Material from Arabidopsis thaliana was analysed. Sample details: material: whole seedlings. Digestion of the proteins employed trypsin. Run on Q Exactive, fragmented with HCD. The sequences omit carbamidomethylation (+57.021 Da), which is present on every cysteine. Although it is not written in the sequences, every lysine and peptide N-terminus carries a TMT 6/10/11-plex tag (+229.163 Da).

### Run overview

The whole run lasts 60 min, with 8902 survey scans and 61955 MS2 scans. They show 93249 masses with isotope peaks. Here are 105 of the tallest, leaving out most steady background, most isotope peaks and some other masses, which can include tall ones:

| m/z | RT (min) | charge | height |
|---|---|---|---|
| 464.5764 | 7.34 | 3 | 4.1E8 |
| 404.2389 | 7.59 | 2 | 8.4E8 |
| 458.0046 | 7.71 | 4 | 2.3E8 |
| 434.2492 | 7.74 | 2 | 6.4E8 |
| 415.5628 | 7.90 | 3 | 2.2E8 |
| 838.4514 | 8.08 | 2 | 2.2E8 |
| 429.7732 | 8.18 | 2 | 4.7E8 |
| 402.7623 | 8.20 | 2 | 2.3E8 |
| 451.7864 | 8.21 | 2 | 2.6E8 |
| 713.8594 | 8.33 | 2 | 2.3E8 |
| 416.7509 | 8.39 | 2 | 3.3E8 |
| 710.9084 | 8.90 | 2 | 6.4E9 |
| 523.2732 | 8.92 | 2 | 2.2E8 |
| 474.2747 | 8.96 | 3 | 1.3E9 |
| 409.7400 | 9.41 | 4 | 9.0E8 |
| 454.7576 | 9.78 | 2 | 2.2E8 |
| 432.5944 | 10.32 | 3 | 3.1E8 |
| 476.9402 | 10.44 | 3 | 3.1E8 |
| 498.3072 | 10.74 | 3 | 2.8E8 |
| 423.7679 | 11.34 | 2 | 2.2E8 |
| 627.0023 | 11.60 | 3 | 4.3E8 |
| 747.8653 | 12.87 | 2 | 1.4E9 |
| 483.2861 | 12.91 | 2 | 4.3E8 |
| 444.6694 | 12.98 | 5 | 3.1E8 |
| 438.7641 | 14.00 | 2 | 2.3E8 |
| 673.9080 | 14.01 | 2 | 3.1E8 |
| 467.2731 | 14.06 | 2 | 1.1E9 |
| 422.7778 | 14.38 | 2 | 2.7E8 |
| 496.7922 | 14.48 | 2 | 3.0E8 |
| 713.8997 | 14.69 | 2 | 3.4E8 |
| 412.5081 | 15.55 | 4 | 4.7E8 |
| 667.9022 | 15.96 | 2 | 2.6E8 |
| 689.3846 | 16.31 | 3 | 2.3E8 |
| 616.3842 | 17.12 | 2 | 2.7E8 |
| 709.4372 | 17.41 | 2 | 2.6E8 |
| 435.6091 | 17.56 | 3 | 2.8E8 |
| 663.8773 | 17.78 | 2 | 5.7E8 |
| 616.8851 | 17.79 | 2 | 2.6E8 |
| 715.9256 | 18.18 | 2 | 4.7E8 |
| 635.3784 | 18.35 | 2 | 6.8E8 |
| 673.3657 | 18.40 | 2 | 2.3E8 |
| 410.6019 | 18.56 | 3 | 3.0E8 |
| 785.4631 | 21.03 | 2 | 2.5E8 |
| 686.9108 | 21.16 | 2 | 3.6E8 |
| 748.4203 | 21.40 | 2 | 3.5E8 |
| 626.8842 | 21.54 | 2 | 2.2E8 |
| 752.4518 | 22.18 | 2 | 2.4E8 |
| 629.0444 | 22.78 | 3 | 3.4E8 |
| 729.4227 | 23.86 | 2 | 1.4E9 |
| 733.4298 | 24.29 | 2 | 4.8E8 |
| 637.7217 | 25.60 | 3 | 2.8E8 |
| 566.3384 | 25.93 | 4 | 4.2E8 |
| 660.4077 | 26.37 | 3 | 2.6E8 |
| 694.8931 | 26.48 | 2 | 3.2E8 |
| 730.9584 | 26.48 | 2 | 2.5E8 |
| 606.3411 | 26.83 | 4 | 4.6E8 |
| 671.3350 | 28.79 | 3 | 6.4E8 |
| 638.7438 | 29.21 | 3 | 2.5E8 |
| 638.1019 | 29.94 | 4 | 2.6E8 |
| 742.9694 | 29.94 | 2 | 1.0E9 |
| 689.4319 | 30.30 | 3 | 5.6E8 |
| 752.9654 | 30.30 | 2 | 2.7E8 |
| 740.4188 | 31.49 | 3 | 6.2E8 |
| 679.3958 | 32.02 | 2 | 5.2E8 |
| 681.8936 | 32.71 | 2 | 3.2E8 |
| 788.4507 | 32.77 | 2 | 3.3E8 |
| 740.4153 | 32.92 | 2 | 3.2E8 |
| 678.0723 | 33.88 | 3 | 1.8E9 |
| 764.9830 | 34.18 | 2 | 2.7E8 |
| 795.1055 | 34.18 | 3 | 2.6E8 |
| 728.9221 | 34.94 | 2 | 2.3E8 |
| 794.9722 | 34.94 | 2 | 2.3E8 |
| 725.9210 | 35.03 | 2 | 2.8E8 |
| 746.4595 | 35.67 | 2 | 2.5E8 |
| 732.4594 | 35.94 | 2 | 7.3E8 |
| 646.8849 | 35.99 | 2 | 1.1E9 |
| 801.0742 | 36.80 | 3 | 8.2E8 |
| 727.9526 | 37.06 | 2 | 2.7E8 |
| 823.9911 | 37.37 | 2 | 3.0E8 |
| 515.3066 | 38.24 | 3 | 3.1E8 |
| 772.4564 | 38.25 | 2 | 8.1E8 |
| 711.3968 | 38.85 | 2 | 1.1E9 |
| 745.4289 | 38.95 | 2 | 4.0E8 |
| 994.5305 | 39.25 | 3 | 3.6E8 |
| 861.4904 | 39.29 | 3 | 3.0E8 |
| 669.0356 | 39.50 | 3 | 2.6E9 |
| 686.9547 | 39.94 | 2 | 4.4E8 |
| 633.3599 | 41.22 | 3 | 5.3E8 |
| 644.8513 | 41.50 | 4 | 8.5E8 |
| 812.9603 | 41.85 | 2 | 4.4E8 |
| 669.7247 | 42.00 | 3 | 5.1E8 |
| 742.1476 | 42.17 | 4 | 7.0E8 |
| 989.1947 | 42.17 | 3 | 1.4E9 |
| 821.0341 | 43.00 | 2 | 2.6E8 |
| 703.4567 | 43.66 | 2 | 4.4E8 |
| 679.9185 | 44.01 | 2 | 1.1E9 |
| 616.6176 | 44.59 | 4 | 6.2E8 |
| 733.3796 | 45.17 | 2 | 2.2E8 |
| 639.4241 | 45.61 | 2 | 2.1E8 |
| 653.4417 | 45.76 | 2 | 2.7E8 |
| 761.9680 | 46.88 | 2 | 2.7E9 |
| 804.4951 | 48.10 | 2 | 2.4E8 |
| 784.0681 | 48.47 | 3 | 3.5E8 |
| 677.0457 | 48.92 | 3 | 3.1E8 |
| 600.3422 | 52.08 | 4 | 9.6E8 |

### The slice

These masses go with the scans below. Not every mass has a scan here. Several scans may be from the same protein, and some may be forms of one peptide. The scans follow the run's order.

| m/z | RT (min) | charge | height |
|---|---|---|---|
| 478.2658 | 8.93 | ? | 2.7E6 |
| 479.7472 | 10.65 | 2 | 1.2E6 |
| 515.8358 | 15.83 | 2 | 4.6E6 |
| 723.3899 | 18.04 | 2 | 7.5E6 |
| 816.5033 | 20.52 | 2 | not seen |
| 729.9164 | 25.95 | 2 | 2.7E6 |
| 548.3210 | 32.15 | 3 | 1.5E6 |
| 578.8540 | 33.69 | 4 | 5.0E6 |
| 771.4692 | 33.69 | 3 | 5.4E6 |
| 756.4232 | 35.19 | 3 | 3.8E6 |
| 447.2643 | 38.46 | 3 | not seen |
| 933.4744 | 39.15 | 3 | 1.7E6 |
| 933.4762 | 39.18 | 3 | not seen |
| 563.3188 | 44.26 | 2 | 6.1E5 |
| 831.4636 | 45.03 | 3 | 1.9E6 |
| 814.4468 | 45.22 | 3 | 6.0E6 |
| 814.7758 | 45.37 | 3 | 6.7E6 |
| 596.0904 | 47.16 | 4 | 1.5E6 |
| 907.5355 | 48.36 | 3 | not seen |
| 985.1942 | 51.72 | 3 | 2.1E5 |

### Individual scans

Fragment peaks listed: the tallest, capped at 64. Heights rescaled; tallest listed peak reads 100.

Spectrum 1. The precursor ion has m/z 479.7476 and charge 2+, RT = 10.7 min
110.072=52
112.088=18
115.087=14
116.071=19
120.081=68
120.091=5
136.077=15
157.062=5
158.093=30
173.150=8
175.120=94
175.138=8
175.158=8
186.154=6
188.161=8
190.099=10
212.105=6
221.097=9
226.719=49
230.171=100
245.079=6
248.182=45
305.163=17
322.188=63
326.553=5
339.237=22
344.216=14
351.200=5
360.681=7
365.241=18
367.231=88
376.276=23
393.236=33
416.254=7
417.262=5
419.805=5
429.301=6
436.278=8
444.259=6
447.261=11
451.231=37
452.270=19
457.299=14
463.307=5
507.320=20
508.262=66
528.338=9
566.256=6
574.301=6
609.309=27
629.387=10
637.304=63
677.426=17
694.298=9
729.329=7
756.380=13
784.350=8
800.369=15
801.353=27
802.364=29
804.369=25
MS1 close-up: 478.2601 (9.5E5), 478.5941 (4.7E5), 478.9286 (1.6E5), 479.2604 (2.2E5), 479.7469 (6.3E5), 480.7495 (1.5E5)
Peak labels: no ion series assigned
Ranked matches: unknown

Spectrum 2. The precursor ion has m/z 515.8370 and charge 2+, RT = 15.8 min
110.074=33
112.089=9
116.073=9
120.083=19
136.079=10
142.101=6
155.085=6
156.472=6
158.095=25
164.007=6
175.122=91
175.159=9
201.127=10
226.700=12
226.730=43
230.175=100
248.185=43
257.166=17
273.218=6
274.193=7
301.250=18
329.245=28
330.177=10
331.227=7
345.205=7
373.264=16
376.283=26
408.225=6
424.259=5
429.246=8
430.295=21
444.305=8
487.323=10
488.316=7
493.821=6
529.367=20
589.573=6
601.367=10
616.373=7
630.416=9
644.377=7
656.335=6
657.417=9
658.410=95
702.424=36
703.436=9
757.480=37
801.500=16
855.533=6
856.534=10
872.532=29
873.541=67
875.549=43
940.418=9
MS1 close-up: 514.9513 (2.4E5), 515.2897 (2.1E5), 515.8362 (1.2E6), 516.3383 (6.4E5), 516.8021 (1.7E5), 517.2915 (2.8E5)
Peak labels: Imm-R-17 at 112.089, y1-17 at 158.095, y1 at 175.122, cleaved tag at 230.175, y2-17 at 257.166, y2 at 274.193, a1 at 301.250, b1 at 329.245, internal TVE at 330.177, y3 at 373.264, internal TVEV at 429.246, b2 at 430.295, b3 at 529.367, a4 at 630.416, b4 at 658.410, y6 at 702.424, y6+i at 703.436, b5 at 757.480
Ranked matches:
1) VTVEVVR (prob. 95%)

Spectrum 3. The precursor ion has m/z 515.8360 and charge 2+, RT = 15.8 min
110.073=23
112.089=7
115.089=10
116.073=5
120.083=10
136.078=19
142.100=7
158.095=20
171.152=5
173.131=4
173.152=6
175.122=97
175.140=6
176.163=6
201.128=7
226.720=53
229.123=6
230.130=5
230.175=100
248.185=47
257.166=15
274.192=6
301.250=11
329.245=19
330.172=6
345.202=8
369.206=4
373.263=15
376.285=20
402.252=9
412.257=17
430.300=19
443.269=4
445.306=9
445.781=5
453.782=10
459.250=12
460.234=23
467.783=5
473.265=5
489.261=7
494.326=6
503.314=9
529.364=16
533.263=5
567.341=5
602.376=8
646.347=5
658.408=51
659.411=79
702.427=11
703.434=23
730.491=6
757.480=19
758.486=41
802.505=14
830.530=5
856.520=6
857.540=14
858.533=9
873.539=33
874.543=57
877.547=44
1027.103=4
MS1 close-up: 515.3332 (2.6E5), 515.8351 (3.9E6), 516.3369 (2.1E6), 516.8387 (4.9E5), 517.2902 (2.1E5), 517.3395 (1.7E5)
The same precursor as scan 2 and at about the same time. Recurring here: scan 2's b1, b3, b4, b5, y1, y2, y3 and y6.
Peak labels: Imm-R-17 at 112.089, y1-17 at 158.095, y1 at 175.122, cleaved tag at 230.175, y2-17 at 257.166, y2 at 274.192, a1 at 301.250, b1 at 329.245, internal TVE at 330.172, y3 at 373.263, b3 at 529.364, b4 at 658.408, y6 at 702.427, b5 at 757.480
Ranked matches:
1) VTVEVVR (prob. 95%)

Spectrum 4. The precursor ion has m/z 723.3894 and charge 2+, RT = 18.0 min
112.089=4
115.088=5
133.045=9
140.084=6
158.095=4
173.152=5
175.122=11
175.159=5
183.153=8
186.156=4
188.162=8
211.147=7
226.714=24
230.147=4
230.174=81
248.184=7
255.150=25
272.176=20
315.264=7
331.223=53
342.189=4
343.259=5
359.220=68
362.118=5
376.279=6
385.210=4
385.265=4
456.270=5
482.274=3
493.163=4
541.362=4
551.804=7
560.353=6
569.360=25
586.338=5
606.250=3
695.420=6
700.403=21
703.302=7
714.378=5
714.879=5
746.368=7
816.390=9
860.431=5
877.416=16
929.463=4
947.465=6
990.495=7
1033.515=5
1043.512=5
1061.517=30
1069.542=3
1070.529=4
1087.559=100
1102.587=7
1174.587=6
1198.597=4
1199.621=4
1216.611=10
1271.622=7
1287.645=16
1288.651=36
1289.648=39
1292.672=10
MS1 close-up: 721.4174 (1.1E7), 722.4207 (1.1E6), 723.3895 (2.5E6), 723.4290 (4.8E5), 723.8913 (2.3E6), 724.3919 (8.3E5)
Peak labels: Imm-R-17 at 112.089, Imm-C(cam) at 133.045, y1-17 at 158.095, y1 at 175.122, internal PI-28 at 183.153, internal PI at 211.147, cleaved tag at 230.174, y2-17 at 255.150, y2 at 272.176, a1 at 331.223, internal PIM at 342.189, b1 at 359.220, internal CSN at 362.118, y3 at 385.265, b2 at 456.270, y4-17 at 482.274, internal MCSN at 493.163, a3 at 541.362, b3 at 569.360, y5 at 586.338, b4 at 700.403, internal PIMCSN at 703.302, parent-18(2+) at 714.378, parent-17(2+) at 714.879, y6 at 746.368, b5 at 860.431, y7 at 877.416, b6-18 at 929.463, b6 at 947.465, y8 at 990.495, a7 at 1033.515, b7-18 at 1043.512, b7 at 1061.517, y9-18 at 1069.542, y9-17 at 1070.529, y9 at 1087.559, b8 at 1174.587
Ranked matches:
1) EPIMCSNIPR (prob. 99%)

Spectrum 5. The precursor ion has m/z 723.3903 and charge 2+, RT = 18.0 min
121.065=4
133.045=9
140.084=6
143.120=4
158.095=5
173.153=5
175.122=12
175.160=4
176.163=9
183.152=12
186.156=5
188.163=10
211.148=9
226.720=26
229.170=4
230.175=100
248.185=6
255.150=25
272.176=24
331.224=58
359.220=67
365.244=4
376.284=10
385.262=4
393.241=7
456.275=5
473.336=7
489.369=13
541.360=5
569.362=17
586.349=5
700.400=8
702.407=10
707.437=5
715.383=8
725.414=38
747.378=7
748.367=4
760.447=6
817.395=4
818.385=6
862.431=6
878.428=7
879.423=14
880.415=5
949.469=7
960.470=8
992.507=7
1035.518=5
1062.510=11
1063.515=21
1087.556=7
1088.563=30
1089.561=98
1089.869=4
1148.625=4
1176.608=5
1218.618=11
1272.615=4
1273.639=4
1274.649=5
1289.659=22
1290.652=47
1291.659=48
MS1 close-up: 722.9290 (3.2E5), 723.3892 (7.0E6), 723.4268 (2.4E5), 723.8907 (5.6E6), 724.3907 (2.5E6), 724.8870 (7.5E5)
The same precursor as scan 4 and at about the same time. Recurring here: that scan's b2, b3, b4, y1, y2, y3, y5 and y9.
Peak labels: Imm-C(cam) at 133.045, y1-17 at 158.095, y1 at 175.122, cleaved tag at 230.175, y2-17 at 255.150, y2 at 272.176, a1 at 331.224, b1 at 359.220, y3 at 385.262, b2 at 456.275, a3 at 541.360, b3 at 569.362, y5 at 586.349, b4 at 700.400, y9 at 1087.556
Ranked matches:
1) EPIMCSNIPR (prob. 99%)

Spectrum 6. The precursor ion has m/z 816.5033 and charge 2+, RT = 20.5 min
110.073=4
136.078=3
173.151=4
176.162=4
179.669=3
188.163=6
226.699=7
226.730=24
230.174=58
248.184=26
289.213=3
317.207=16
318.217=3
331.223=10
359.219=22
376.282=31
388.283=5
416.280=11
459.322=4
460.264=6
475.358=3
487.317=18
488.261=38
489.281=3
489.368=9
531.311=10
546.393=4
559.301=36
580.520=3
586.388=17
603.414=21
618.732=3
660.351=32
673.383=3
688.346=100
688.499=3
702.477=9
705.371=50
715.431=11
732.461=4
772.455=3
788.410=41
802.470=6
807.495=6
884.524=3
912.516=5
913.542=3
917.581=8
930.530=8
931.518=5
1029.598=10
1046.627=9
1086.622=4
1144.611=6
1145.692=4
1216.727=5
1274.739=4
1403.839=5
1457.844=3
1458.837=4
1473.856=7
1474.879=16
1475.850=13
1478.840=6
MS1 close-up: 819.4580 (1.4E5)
Peak labels: cleaved tag at 230.174, a1 at 289.213, b1 at 317.207, y1 at 376.282, a2 at 388.283, b2 at 416.280, a3 at 459.322, b3 at 487.317, y2 at 489.368, y3 at 546.393, b4 at 586.388, y4 at 603.414, y5 at 702.477, b5 at 715.431, b6 at 802.470, parent-18(2+) at 807.495, b7-18 at 912.516, y7 at 917.581, b7 at 930.530, b7+i at 931.518, b8 at 1029.598, y8 at 1046.627, b9 at 1086.622, y9 at 1145.692, y10 at 1216.727
Ranked matches:
1) SVAVESQVGGIK (prob. 99%)
Likely also present: ENSLVEQDLK (2+, m/z 816.98): b4 at 673.383, y4 at 732.461, b5 at 772.455, y9 at 1274.739

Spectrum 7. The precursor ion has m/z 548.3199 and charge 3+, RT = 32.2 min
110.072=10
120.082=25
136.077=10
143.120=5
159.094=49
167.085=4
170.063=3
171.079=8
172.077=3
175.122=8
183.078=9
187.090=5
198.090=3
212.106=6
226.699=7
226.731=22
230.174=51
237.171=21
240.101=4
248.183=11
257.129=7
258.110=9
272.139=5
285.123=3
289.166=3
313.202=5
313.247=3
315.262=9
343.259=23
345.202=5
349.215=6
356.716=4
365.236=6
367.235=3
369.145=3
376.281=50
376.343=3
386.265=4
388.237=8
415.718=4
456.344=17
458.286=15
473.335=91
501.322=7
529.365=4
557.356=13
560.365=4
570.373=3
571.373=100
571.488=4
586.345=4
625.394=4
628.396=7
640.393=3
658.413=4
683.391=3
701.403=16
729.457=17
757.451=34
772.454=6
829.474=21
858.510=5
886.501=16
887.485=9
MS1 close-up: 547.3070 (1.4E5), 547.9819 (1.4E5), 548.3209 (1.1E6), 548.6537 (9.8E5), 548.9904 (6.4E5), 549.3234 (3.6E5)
Peak labels: y1 at 175.122, cleaved tag at 230.174, y2-17 at 272.139, y2 at 289.166, b1 at 345.202, y3 at 388.237, b2 at 458.286, y4 at 501.322, a3 at 529.365, b3 at 557.356, b4-18 at 640.393, b4 at 658.413, y6-18 at 683.391, y6 at 701.403, b6 at 772.454, b7 at 829.474
Ranked matches:
1) DLVTGGGIEAIVNR (prob. 90%)

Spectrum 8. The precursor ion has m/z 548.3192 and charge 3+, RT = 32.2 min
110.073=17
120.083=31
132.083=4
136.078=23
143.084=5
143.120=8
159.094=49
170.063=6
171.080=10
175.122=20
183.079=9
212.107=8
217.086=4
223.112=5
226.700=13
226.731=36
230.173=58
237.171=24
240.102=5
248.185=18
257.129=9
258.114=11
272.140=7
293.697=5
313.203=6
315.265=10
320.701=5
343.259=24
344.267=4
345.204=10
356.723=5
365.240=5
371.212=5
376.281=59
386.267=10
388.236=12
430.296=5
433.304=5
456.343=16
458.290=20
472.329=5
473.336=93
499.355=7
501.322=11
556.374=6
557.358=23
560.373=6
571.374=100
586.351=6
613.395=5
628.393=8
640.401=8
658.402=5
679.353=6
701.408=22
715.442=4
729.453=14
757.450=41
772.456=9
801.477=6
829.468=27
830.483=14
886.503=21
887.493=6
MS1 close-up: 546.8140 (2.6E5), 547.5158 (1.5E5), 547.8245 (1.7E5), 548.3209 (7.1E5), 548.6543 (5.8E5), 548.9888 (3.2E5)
The same precursor as scan 7 and at about the same time. The peaks in common include that scan's b3, b4, b6, b7, y1, y3, y4 and y6.
Peak labels: y1 at 175.122, cleaved tag at 230.173, y2-17 at 272.140, b1 at 345.204, y3-17 at 371.212, y3 at 388.236, a2 at 430.296, b2 at 458.290, y4 at 501.322, b3 at 557.358, b4-18 at 640.401, b4 at 658.402, y6 at 701.408, b5 at 715.442, b6 at 772.456, a7 at 801.477, b7 at 829.468, b7+i at 830.483
Ranked matches:
1) DLVTGGGIEAIVNR (prob. 99%)

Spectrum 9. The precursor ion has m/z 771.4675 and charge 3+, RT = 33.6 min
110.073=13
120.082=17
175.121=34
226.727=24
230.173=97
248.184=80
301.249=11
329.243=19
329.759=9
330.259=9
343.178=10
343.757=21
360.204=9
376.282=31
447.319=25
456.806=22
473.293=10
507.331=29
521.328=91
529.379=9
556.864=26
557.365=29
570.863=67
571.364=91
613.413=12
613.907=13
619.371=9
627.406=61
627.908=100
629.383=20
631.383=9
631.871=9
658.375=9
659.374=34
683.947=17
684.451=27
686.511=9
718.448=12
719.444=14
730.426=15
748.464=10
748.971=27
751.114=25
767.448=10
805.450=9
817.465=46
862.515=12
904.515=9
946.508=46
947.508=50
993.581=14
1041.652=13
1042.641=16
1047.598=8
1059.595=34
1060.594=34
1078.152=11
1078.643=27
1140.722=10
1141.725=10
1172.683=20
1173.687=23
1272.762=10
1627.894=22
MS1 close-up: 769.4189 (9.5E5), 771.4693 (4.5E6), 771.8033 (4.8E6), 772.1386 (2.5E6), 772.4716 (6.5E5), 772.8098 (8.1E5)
Peak labels: y1 at 175.121, cleaved tag at 230.173, a1 at 301.249, b1 at 329.243, y3-17 at 343.178, b2(2+) at 343.757, y3 at 360.204, b4(2+) at 456.806, y4 at 473.293, b5(2+) at 521.328, b6(2+) at 570.863, b6(2+)+i at 571.364, b7(2+) at 627.406, y6 at 629.383, b8(2+) at 683.947, b8(2+)+i at 684.451, b2 at 686.511, y7 at 730.426, b9(2+) at 748.464, y8 at 817.465, b12-17(2+) at 862.515, y9 at 946.508, y9+i at 947.508, b5 at 1041.652, b5+i at 1042.641, y10 at 1059.595, y10+i at 1060.594, b6 at 1140.722, b6+i at 1141.725, y11 at 1172.683, y11+i at 1173.687
Ranked matches:
1) VKPEEVLIESTGVIGQR (prob. 99%)

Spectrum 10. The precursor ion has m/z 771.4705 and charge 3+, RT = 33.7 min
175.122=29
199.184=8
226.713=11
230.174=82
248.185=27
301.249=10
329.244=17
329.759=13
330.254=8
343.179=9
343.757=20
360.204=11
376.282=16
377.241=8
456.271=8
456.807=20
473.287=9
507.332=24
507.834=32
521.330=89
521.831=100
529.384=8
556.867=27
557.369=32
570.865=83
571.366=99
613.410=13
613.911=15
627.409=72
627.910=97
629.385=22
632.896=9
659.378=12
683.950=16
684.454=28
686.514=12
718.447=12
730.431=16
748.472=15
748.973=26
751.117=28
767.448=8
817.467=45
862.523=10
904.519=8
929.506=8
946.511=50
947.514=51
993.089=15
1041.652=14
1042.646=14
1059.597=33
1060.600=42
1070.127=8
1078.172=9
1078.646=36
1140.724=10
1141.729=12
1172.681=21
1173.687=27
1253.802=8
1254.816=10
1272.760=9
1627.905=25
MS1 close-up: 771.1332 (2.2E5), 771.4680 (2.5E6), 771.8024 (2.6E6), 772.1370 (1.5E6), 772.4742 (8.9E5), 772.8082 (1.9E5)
The same precursor as scan 9 and at about the same time. The peaks in common include that scan's y3, y4, y6, y7, y8, y9, y10 and y11.
Peak labels: y1 at 175.122, cleaved tag at 230.174, a1 at 301.249, b1 at 329.244, b1+i at 330.254, y3-17 at 343.179, b2(2+) at 343.757, y3 at 360.204, b4(2+) at 456.807, y4 at 473.287, b5(2+) at 521.330, b5(2+)+i at 521.831, b6(2+) at 570.865, b6(2+)+i at 571.366, b7(2+) at 627.409, b7(2+)+i at 627.910, y6 at 629.385, b8(2+) at 683.950, b2 at 686.514, y7 at 730.431, b9(2+) at 748.472, b9(2+)+i at 748.973, y8 at 817.467, y9 at 946.511, y9+i at 947.514, b5 at 1041.652, b5+i at 1042.646, y10 at 1059.597, y10+i at 1060.600, b6 at 1140.724, b6+i at 1141.729, y11 at 1172.681, y11+i at 1173.687, b7 at 1253.802, b7+i at 1254.816
Ranked matches:
1) VKPEEVLIESTGVIGQR (prob. 99%)

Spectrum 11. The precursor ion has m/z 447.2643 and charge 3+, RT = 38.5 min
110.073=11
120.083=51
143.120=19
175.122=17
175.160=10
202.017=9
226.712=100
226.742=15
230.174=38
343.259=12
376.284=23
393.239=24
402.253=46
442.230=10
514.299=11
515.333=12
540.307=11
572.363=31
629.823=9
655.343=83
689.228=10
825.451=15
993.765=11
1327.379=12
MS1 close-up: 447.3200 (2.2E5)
Peak labels: Imm-F at 120.083, y1 at 175.122, cleaved tag at 230.174, b1 at 393.239, y3 at 402.253, y4 at 515.333, b2 at 540.307, y5 at 572.363, b3 at 655.343, b5 at 825.451
Ranked matches:
1) YFDLGILNR (prob. 99%)

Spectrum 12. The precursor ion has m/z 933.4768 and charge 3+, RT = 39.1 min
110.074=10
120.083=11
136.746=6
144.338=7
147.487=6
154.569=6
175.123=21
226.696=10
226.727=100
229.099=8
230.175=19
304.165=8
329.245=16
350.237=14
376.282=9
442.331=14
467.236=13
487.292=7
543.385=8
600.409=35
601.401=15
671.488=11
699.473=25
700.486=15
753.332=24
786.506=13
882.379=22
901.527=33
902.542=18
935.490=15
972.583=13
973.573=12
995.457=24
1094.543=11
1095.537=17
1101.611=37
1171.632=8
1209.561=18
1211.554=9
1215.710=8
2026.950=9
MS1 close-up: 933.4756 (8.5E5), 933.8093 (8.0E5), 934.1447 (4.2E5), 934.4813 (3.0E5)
Peak labels: Imm-F at 120.083, y1 at 175.123, internal NN at 229.099, cleaved tag at 230.175, y2 at 304.165, b1 at 329.245, b2 at 442.331, y3 at 467.236, b3 at 543.385, b4 at 600.409, b4+i at 601.401, a5 at 671.488, b5 at 699.473, b5+i at 700.486, y6 at 753.332, b6 at 786.506, y7 at 882.379, b7 at 901.527, b7+i at 902.542, b8 at 972.583, b8+i at 973.573, y8 at 995.457, y9 at 1094.543, b9 at 1101.611, y10 at 1209.561
Ranked matches:
1) VITGVSDAELNNFDVIEGNDYER (prob. 99%)

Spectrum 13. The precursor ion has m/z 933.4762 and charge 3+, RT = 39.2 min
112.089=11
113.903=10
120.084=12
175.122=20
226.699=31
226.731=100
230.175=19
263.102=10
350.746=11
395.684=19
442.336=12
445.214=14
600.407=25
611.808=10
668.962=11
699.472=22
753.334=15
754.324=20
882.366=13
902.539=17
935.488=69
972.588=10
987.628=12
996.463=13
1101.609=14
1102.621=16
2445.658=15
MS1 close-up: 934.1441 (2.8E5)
The same precursor as scan 12 and at about the same time. The peaks in common include scan 12's b2, b4, b5, b8, b9, y1, y6 and y7.
Peak labels: Imm-R-17 at 112.089, Imm-F at 120.084, y1 at 175.122, cleaved tag at 230.175, b2 at 442.336, b4 at 600.407, b5 at 699.472, y6 at 753.334, y7 at 882.366, b8 at 972.588, b9 at 1101.609, b9+i at 1102.621
Ranked matches:
1) VITGVSDAELNNFDVIEGNDYER (prob. 90%)

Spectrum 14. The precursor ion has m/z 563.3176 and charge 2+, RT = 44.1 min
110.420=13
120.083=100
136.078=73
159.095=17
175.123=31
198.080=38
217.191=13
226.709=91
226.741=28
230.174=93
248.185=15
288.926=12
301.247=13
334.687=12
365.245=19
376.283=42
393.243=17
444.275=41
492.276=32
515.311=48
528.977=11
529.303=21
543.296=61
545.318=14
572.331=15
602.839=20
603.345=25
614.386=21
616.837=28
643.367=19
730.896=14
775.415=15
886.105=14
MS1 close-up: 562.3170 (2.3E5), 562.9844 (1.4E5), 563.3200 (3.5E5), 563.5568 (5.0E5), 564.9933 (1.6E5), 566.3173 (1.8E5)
Peak labels: no ion series assigned
Ranked matches: no reliable match

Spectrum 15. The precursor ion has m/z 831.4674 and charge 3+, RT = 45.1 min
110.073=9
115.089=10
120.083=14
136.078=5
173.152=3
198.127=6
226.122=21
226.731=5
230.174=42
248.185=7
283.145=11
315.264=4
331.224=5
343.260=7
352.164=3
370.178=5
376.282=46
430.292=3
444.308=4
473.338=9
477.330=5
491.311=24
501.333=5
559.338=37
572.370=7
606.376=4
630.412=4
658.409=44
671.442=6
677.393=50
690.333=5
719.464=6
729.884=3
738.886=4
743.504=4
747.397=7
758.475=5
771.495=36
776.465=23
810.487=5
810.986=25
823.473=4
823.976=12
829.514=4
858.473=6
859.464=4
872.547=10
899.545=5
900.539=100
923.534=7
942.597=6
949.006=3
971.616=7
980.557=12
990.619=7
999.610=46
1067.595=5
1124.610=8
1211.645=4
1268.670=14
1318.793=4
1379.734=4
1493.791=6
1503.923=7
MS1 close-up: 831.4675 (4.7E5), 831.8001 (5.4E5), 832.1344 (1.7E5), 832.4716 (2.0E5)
Peak labels: Imm-F at 120.083, internal PQ-28 at 198.127, internal PQ at 226.122, cleaved tag at 230.174, internal PQG at 283.145, b1 at 331.224, internal PQGS at 370.178, y1 at 376.282, b2 at 444.308, y2 at 491.311, b3 at 559.338, a4 at 630.412, b4 at 658.409, y3 at 677.393, y12-17(2+) at 738.886, a5 at 743.504, y12(2+) at 747.397, b5 at 771.495, y4 at 776.465, a6 at 872.547, b6 at 900.539, y5 at 923.534, a7 at 971.616, y6 at 980.557, b7 at 999.610, y7 at 1067.595, y8 at 1124.610, y9 at 1211.645, y10 at 1268.670, y12 at 1493.791
Ranked matches:
1) TLDVLEVPQGSGSGFVWDK (prob. 99%)

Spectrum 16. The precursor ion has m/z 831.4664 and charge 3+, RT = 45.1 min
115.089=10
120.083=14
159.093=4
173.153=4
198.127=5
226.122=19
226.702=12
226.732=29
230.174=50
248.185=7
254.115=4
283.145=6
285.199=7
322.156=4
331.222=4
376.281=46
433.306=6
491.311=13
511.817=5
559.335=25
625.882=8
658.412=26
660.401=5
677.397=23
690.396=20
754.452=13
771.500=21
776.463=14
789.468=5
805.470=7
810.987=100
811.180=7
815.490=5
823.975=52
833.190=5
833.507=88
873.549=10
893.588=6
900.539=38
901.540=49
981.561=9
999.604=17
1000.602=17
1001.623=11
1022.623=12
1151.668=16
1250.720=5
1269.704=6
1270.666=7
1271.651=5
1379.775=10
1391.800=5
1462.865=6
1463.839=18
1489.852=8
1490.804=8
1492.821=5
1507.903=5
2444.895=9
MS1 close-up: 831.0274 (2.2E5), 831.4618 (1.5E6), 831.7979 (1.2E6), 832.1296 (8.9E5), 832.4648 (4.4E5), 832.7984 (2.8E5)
The same precursor as scan 15 and at about the same time. Recurring here: scan 15's b4, b5, b6, b7, y1, y2, y3 and y4.
Peak labels: Imm-F at 120.083, Imm-W at 159.093, cleaved tag at 230.174, internal PQG at 283.145, b1 at 331.222, y1 at 376.281, y2 at 491.311, b3 at 559.335, b4 at 658.412, y3 at 677.397, b5 at 771.500, y4 at 776.463, b6 at 900.539, b7 at 999.604, b7+i at 1000.602
Ranked matches:
1) TLDVLEVPQGSGSGFVWDK (prob. 99%)

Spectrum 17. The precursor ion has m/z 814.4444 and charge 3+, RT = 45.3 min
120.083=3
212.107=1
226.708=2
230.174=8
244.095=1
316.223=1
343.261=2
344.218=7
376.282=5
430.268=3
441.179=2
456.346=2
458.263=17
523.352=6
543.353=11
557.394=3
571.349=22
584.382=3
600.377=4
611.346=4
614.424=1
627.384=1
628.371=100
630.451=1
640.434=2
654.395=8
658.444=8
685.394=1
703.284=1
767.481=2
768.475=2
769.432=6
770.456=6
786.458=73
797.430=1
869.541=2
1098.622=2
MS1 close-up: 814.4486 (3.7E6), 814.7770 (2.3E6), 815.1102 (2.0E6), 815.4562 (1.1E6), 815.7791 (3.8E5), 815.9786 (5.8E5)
Peak labels: Imm-F at 120.083, cleaved tag at 230.174, b1 at 343.261, y1 at 376.282, b2 at 456.346, y2 at 523.352, b3 at 557.394, a4 at 630.451, b4-18 at 640.434, y3 at 654.395, b4 at 658.444, y4 at 767.481, y4+i at 768.475, b6 at 869.541, b8 at 1098.622
Ranked matches:
1) LLTTPNNDFDADQLMFK (prob. 90%)

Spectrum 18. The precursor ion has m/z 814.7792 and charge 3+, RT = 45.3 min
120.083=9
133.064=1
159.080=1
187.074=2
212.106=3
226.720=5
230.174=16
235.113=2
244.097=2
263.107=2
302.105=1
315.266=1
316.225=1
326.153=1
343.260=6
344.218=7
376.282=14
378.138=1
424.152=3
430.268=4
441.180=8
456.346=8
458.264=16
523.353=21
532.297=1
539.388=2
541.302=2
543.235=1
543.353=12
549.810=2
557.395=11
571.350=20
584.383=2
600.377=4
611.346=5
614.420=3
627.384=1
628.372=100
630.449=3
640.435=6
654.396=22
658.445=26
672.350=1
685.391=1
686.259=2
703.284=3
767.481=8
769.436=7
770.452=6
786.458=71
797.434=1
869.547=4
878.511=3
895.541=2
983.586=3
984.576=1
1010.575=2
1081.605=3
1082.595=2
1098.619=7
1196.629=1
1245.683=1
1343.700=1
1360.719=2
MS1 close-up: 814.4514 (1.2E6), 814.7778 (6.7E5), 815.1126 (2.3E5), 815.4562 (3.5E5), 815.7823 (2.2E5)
Peak labels: Imm-F at 120.083, cleaved tag at 230.174, internal DAD at 302.105, a1 at 315.266, internal PNN at 326.153, b1 at 343.260, y1 at 376.282, internal DFD at 378.138, internal PNND at 441.180, b2 at 456.346, y2 at 523.353, y7-18(2+) at 532.297, b3-18 at 539.388, y7(2+) at 541.302, b3 at 557.395, a4 at 630.449, b4-18 at 640.435, y3 at 654.396, b4 at 658.445, y9(2+) at 672.350, internal PNNDFD at 703.284, y4 at 767.481, b6 at 869.547, y5-17 at 878.511, y5 at 895.541, b7 at 983.586, b7+i at 984.576, y6 at 1010.575, y7 at 1081.605, y7+i at 1082.595, b8 at 1098.619, y8 at 1196.629, b9 at 1245.683, y9 at 1343.700, b10 at 1360.719
Ranked matches:
1) LLTTPNNDFDADQLMFK at M+1 (prob. 99%)

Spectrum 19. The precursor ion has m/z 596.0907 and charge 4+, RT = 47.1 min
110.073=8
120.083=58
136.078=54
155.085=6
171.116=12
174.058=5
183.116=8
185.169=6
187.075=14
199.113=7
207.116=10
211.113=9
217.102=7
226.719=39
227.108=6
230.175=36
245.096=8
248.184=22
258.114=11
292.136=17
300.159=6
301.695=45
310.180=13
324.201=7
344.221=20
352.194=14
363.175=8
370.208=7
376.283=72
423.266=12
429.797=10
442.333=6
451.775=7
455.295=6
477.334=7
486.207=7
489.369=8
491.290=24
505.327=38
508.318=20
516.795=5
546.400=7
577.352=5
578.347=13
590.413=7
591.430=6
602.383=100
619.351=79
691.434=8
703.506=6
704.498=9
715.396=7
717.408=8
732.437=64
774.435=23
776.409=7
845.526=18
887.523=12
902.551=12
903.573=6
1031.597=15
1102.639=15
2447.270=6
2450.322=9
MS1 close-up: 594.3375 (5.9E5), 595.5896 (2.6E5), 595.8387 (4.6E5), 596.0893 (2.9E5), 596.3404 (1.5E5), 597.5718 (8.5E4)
Peak labels: Imm-F at 120.083, Imm-Y at 136.078, internal LG at 171.116, internal GE at 187.075, internal PE-28 at 199.113, internal PE at 227.108, cleaved tag at 230.175, internal GEA at 258.114, internal YQ at 292.136, internal LGE at 300.159, y3(2+) at 301.695, b1 at 344.221, internal AYQ at 363.175, y1 at 376.283, b2 at 491.290, y2 at 505.327, y3 at 602.383, b3 at 619.351, y4 at 717.408, b4 at 732.437, y5 at 774.435, b5 at 845.526, y6 at 887.523, b6 at 902.551, b7 at 1031.597, b8 at 1102.639
Ranked matches:
1) NFQILGEAYQVLGDPEK at M+2 (prob. 98%)

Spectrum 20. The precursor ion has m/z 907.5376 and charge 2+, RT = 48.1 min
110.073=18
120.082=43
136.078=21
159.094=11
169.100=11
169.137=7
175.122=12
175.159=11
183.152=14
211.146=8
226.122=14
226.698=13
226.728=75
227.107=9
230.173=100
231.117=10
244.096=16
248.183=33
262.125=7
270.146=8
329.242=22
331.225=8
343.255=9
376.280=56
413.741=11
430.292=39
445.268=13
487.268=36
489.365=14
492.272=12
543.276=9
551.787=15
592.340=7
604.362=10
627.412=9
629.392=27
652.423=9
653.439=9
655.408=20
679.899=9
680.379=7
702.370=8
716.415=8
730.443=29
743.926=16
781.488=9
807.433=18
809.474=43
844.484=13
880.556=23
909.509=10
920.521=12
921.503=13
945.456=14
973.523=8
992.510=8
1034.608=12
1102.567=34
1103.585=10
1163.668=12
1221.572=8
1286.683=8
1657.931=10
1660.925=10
Peak labels: Imm-F at 120.082, Imm-Y at 136.078, cleaved tag at 230.173, b1 at 331.225, y1 at 376.280, b2 at 445.268, y2 at 489.365, b3 at 592.340, y3 at 652.423, y4 at 781.488, b5 at 807.433, b6 at 920.521
Ranked matches:
1) TNFSQILEYIK (prob. 99%)

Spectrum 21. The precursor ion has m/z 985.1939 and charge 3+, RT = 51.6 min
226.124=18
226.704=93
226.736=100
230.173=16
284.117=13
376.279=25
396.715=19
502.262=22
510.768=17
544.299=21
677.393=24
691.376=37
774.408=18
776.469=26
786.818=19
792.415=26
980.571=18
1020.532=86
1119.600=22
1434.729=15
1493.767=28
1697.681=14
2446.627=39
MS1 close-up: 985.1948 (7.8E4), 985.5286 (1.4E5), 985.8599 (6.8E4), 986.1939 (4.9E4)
Against scan 15, this peptide measures about 461.18 Da heavier. Recurring here: that scan's y1, y3, y4, y6 and y12. Moved by the same mass: scan 15's b1 to 792.415 (b5 here), b3 to 1020.532 (b7 here), b4 to 1119.600 (b8 here).
Peak labels: internal PQ at 226.124, cleaved tag at 230.173, y1 at 376.279, b3 at 544.299, y3 at 677.393, b4 at 691.376, b5-18 at 774.408, y4 at 776.469, b5 at 792.415, y6 at 980.571, b7 at 1020.532, b8 at 1119.600, y12 at 1493.767
Ranked matches:
1) QDAFTLDVLEVPQGSGSGFVWDK (prob. 90%)

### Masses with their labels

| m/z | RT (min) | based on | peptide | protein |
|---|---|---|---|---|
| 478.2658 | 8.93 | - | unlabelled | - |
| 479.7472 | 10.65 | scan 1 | unlabelled | - |
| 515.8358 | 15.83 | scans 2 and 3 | VTVEVVR | Putative gamma-glutamylcyclotransferase (A0A7G2EP85) |
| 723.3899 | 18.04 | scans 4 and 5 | EPIMCSNIPR | At5g14590 |
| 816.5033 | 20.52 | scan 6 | SVAVESQVGGIK | At2g37500 |
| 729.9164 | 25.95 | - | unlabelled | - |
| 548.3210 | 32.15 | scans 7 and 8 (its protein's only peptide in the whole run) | DLVTGGGIEAIVNR | LPPE1 (rests on one peptide) |
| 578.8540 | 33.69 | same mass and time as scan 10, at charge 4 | VKPEEVLIESTGVIGQR | At2g37500 |
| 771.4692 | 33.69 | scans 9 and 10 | VKPEEVLIESTGVIGQR | At2g37500 |
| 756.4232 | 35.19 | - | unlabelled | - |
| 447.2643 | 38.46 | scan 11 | YFDLGILNR | At5g14590 |
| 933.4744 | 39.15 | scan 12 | VITGVSDAELNNFDVIEGNDYER | Putative gamma-glutamylcyclotransferase (A0A7G2EP85) |
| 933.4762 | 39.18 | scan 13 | VITGVSDAELNNFDVIEGNDYER | Putative gamma-glutamylcyclotransferase (A0A7G2EP85) |
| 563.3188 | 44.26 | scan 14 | unlabelled | - |
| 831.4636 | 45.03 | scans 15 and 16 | TLDVLEVPQGSGSGFVWDK | DEGP1 |
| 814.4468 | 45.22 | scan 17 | LLTTPNNDFDADQLMFK | BIO2 |
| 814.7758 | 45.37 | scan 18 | LLTTPNNDFDADQLMFK at M+1 | BIO2 |
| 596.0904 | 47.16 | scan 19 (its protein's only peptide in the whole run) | NFQILGEAYQVLGDPEK at M+2 | hypothetical protein (A0A384LIF6) (rests on one peptide) |
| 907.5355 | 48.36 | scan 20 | TNFSQILEYIK | BIO2 |
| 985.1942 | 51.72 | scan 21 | QDAFTLDVLEVPQGSGSGFVWDK | DEGP1 |

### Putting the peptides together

- Scans 2, 3, 12 and 13: 2 peptides of Putative gamma-glutamylcyclotransferase (AT9943_LOCUS12346, A0A7G2EP85). These scans cover residues 62-91 of its 304 residues.
- Scans 4, 5 and 11: 2 peptides of Isocitrate dehydrogenase [NADP], chloroplastic/mitochondrial (At5g14590, Q8LPJ5). These scans cover residues 113-121 and 182-191 of its 485 residues.
- Scans 6, 9 and 10: 2 peptides of Arginine biosynthesis bifunctional protein ArgJ, chloroplastic (At2g37500, Q9ZUR7). These scans cover residues 163-179 and 219-230 of its 468 residues.
- Scans 15, 16 and 21: 2 peptides of Protease Do-like 1, chloroplastic (DEGP1, O22609). These scans cover residues 142-164 of its 439 residues.
- Scans 17, 18 and 20: 2 peptides of Biotin synthase, mitochondrial (BIO2, P54967). These scans cover residues 151-161 and 333-349 of its 378 residues.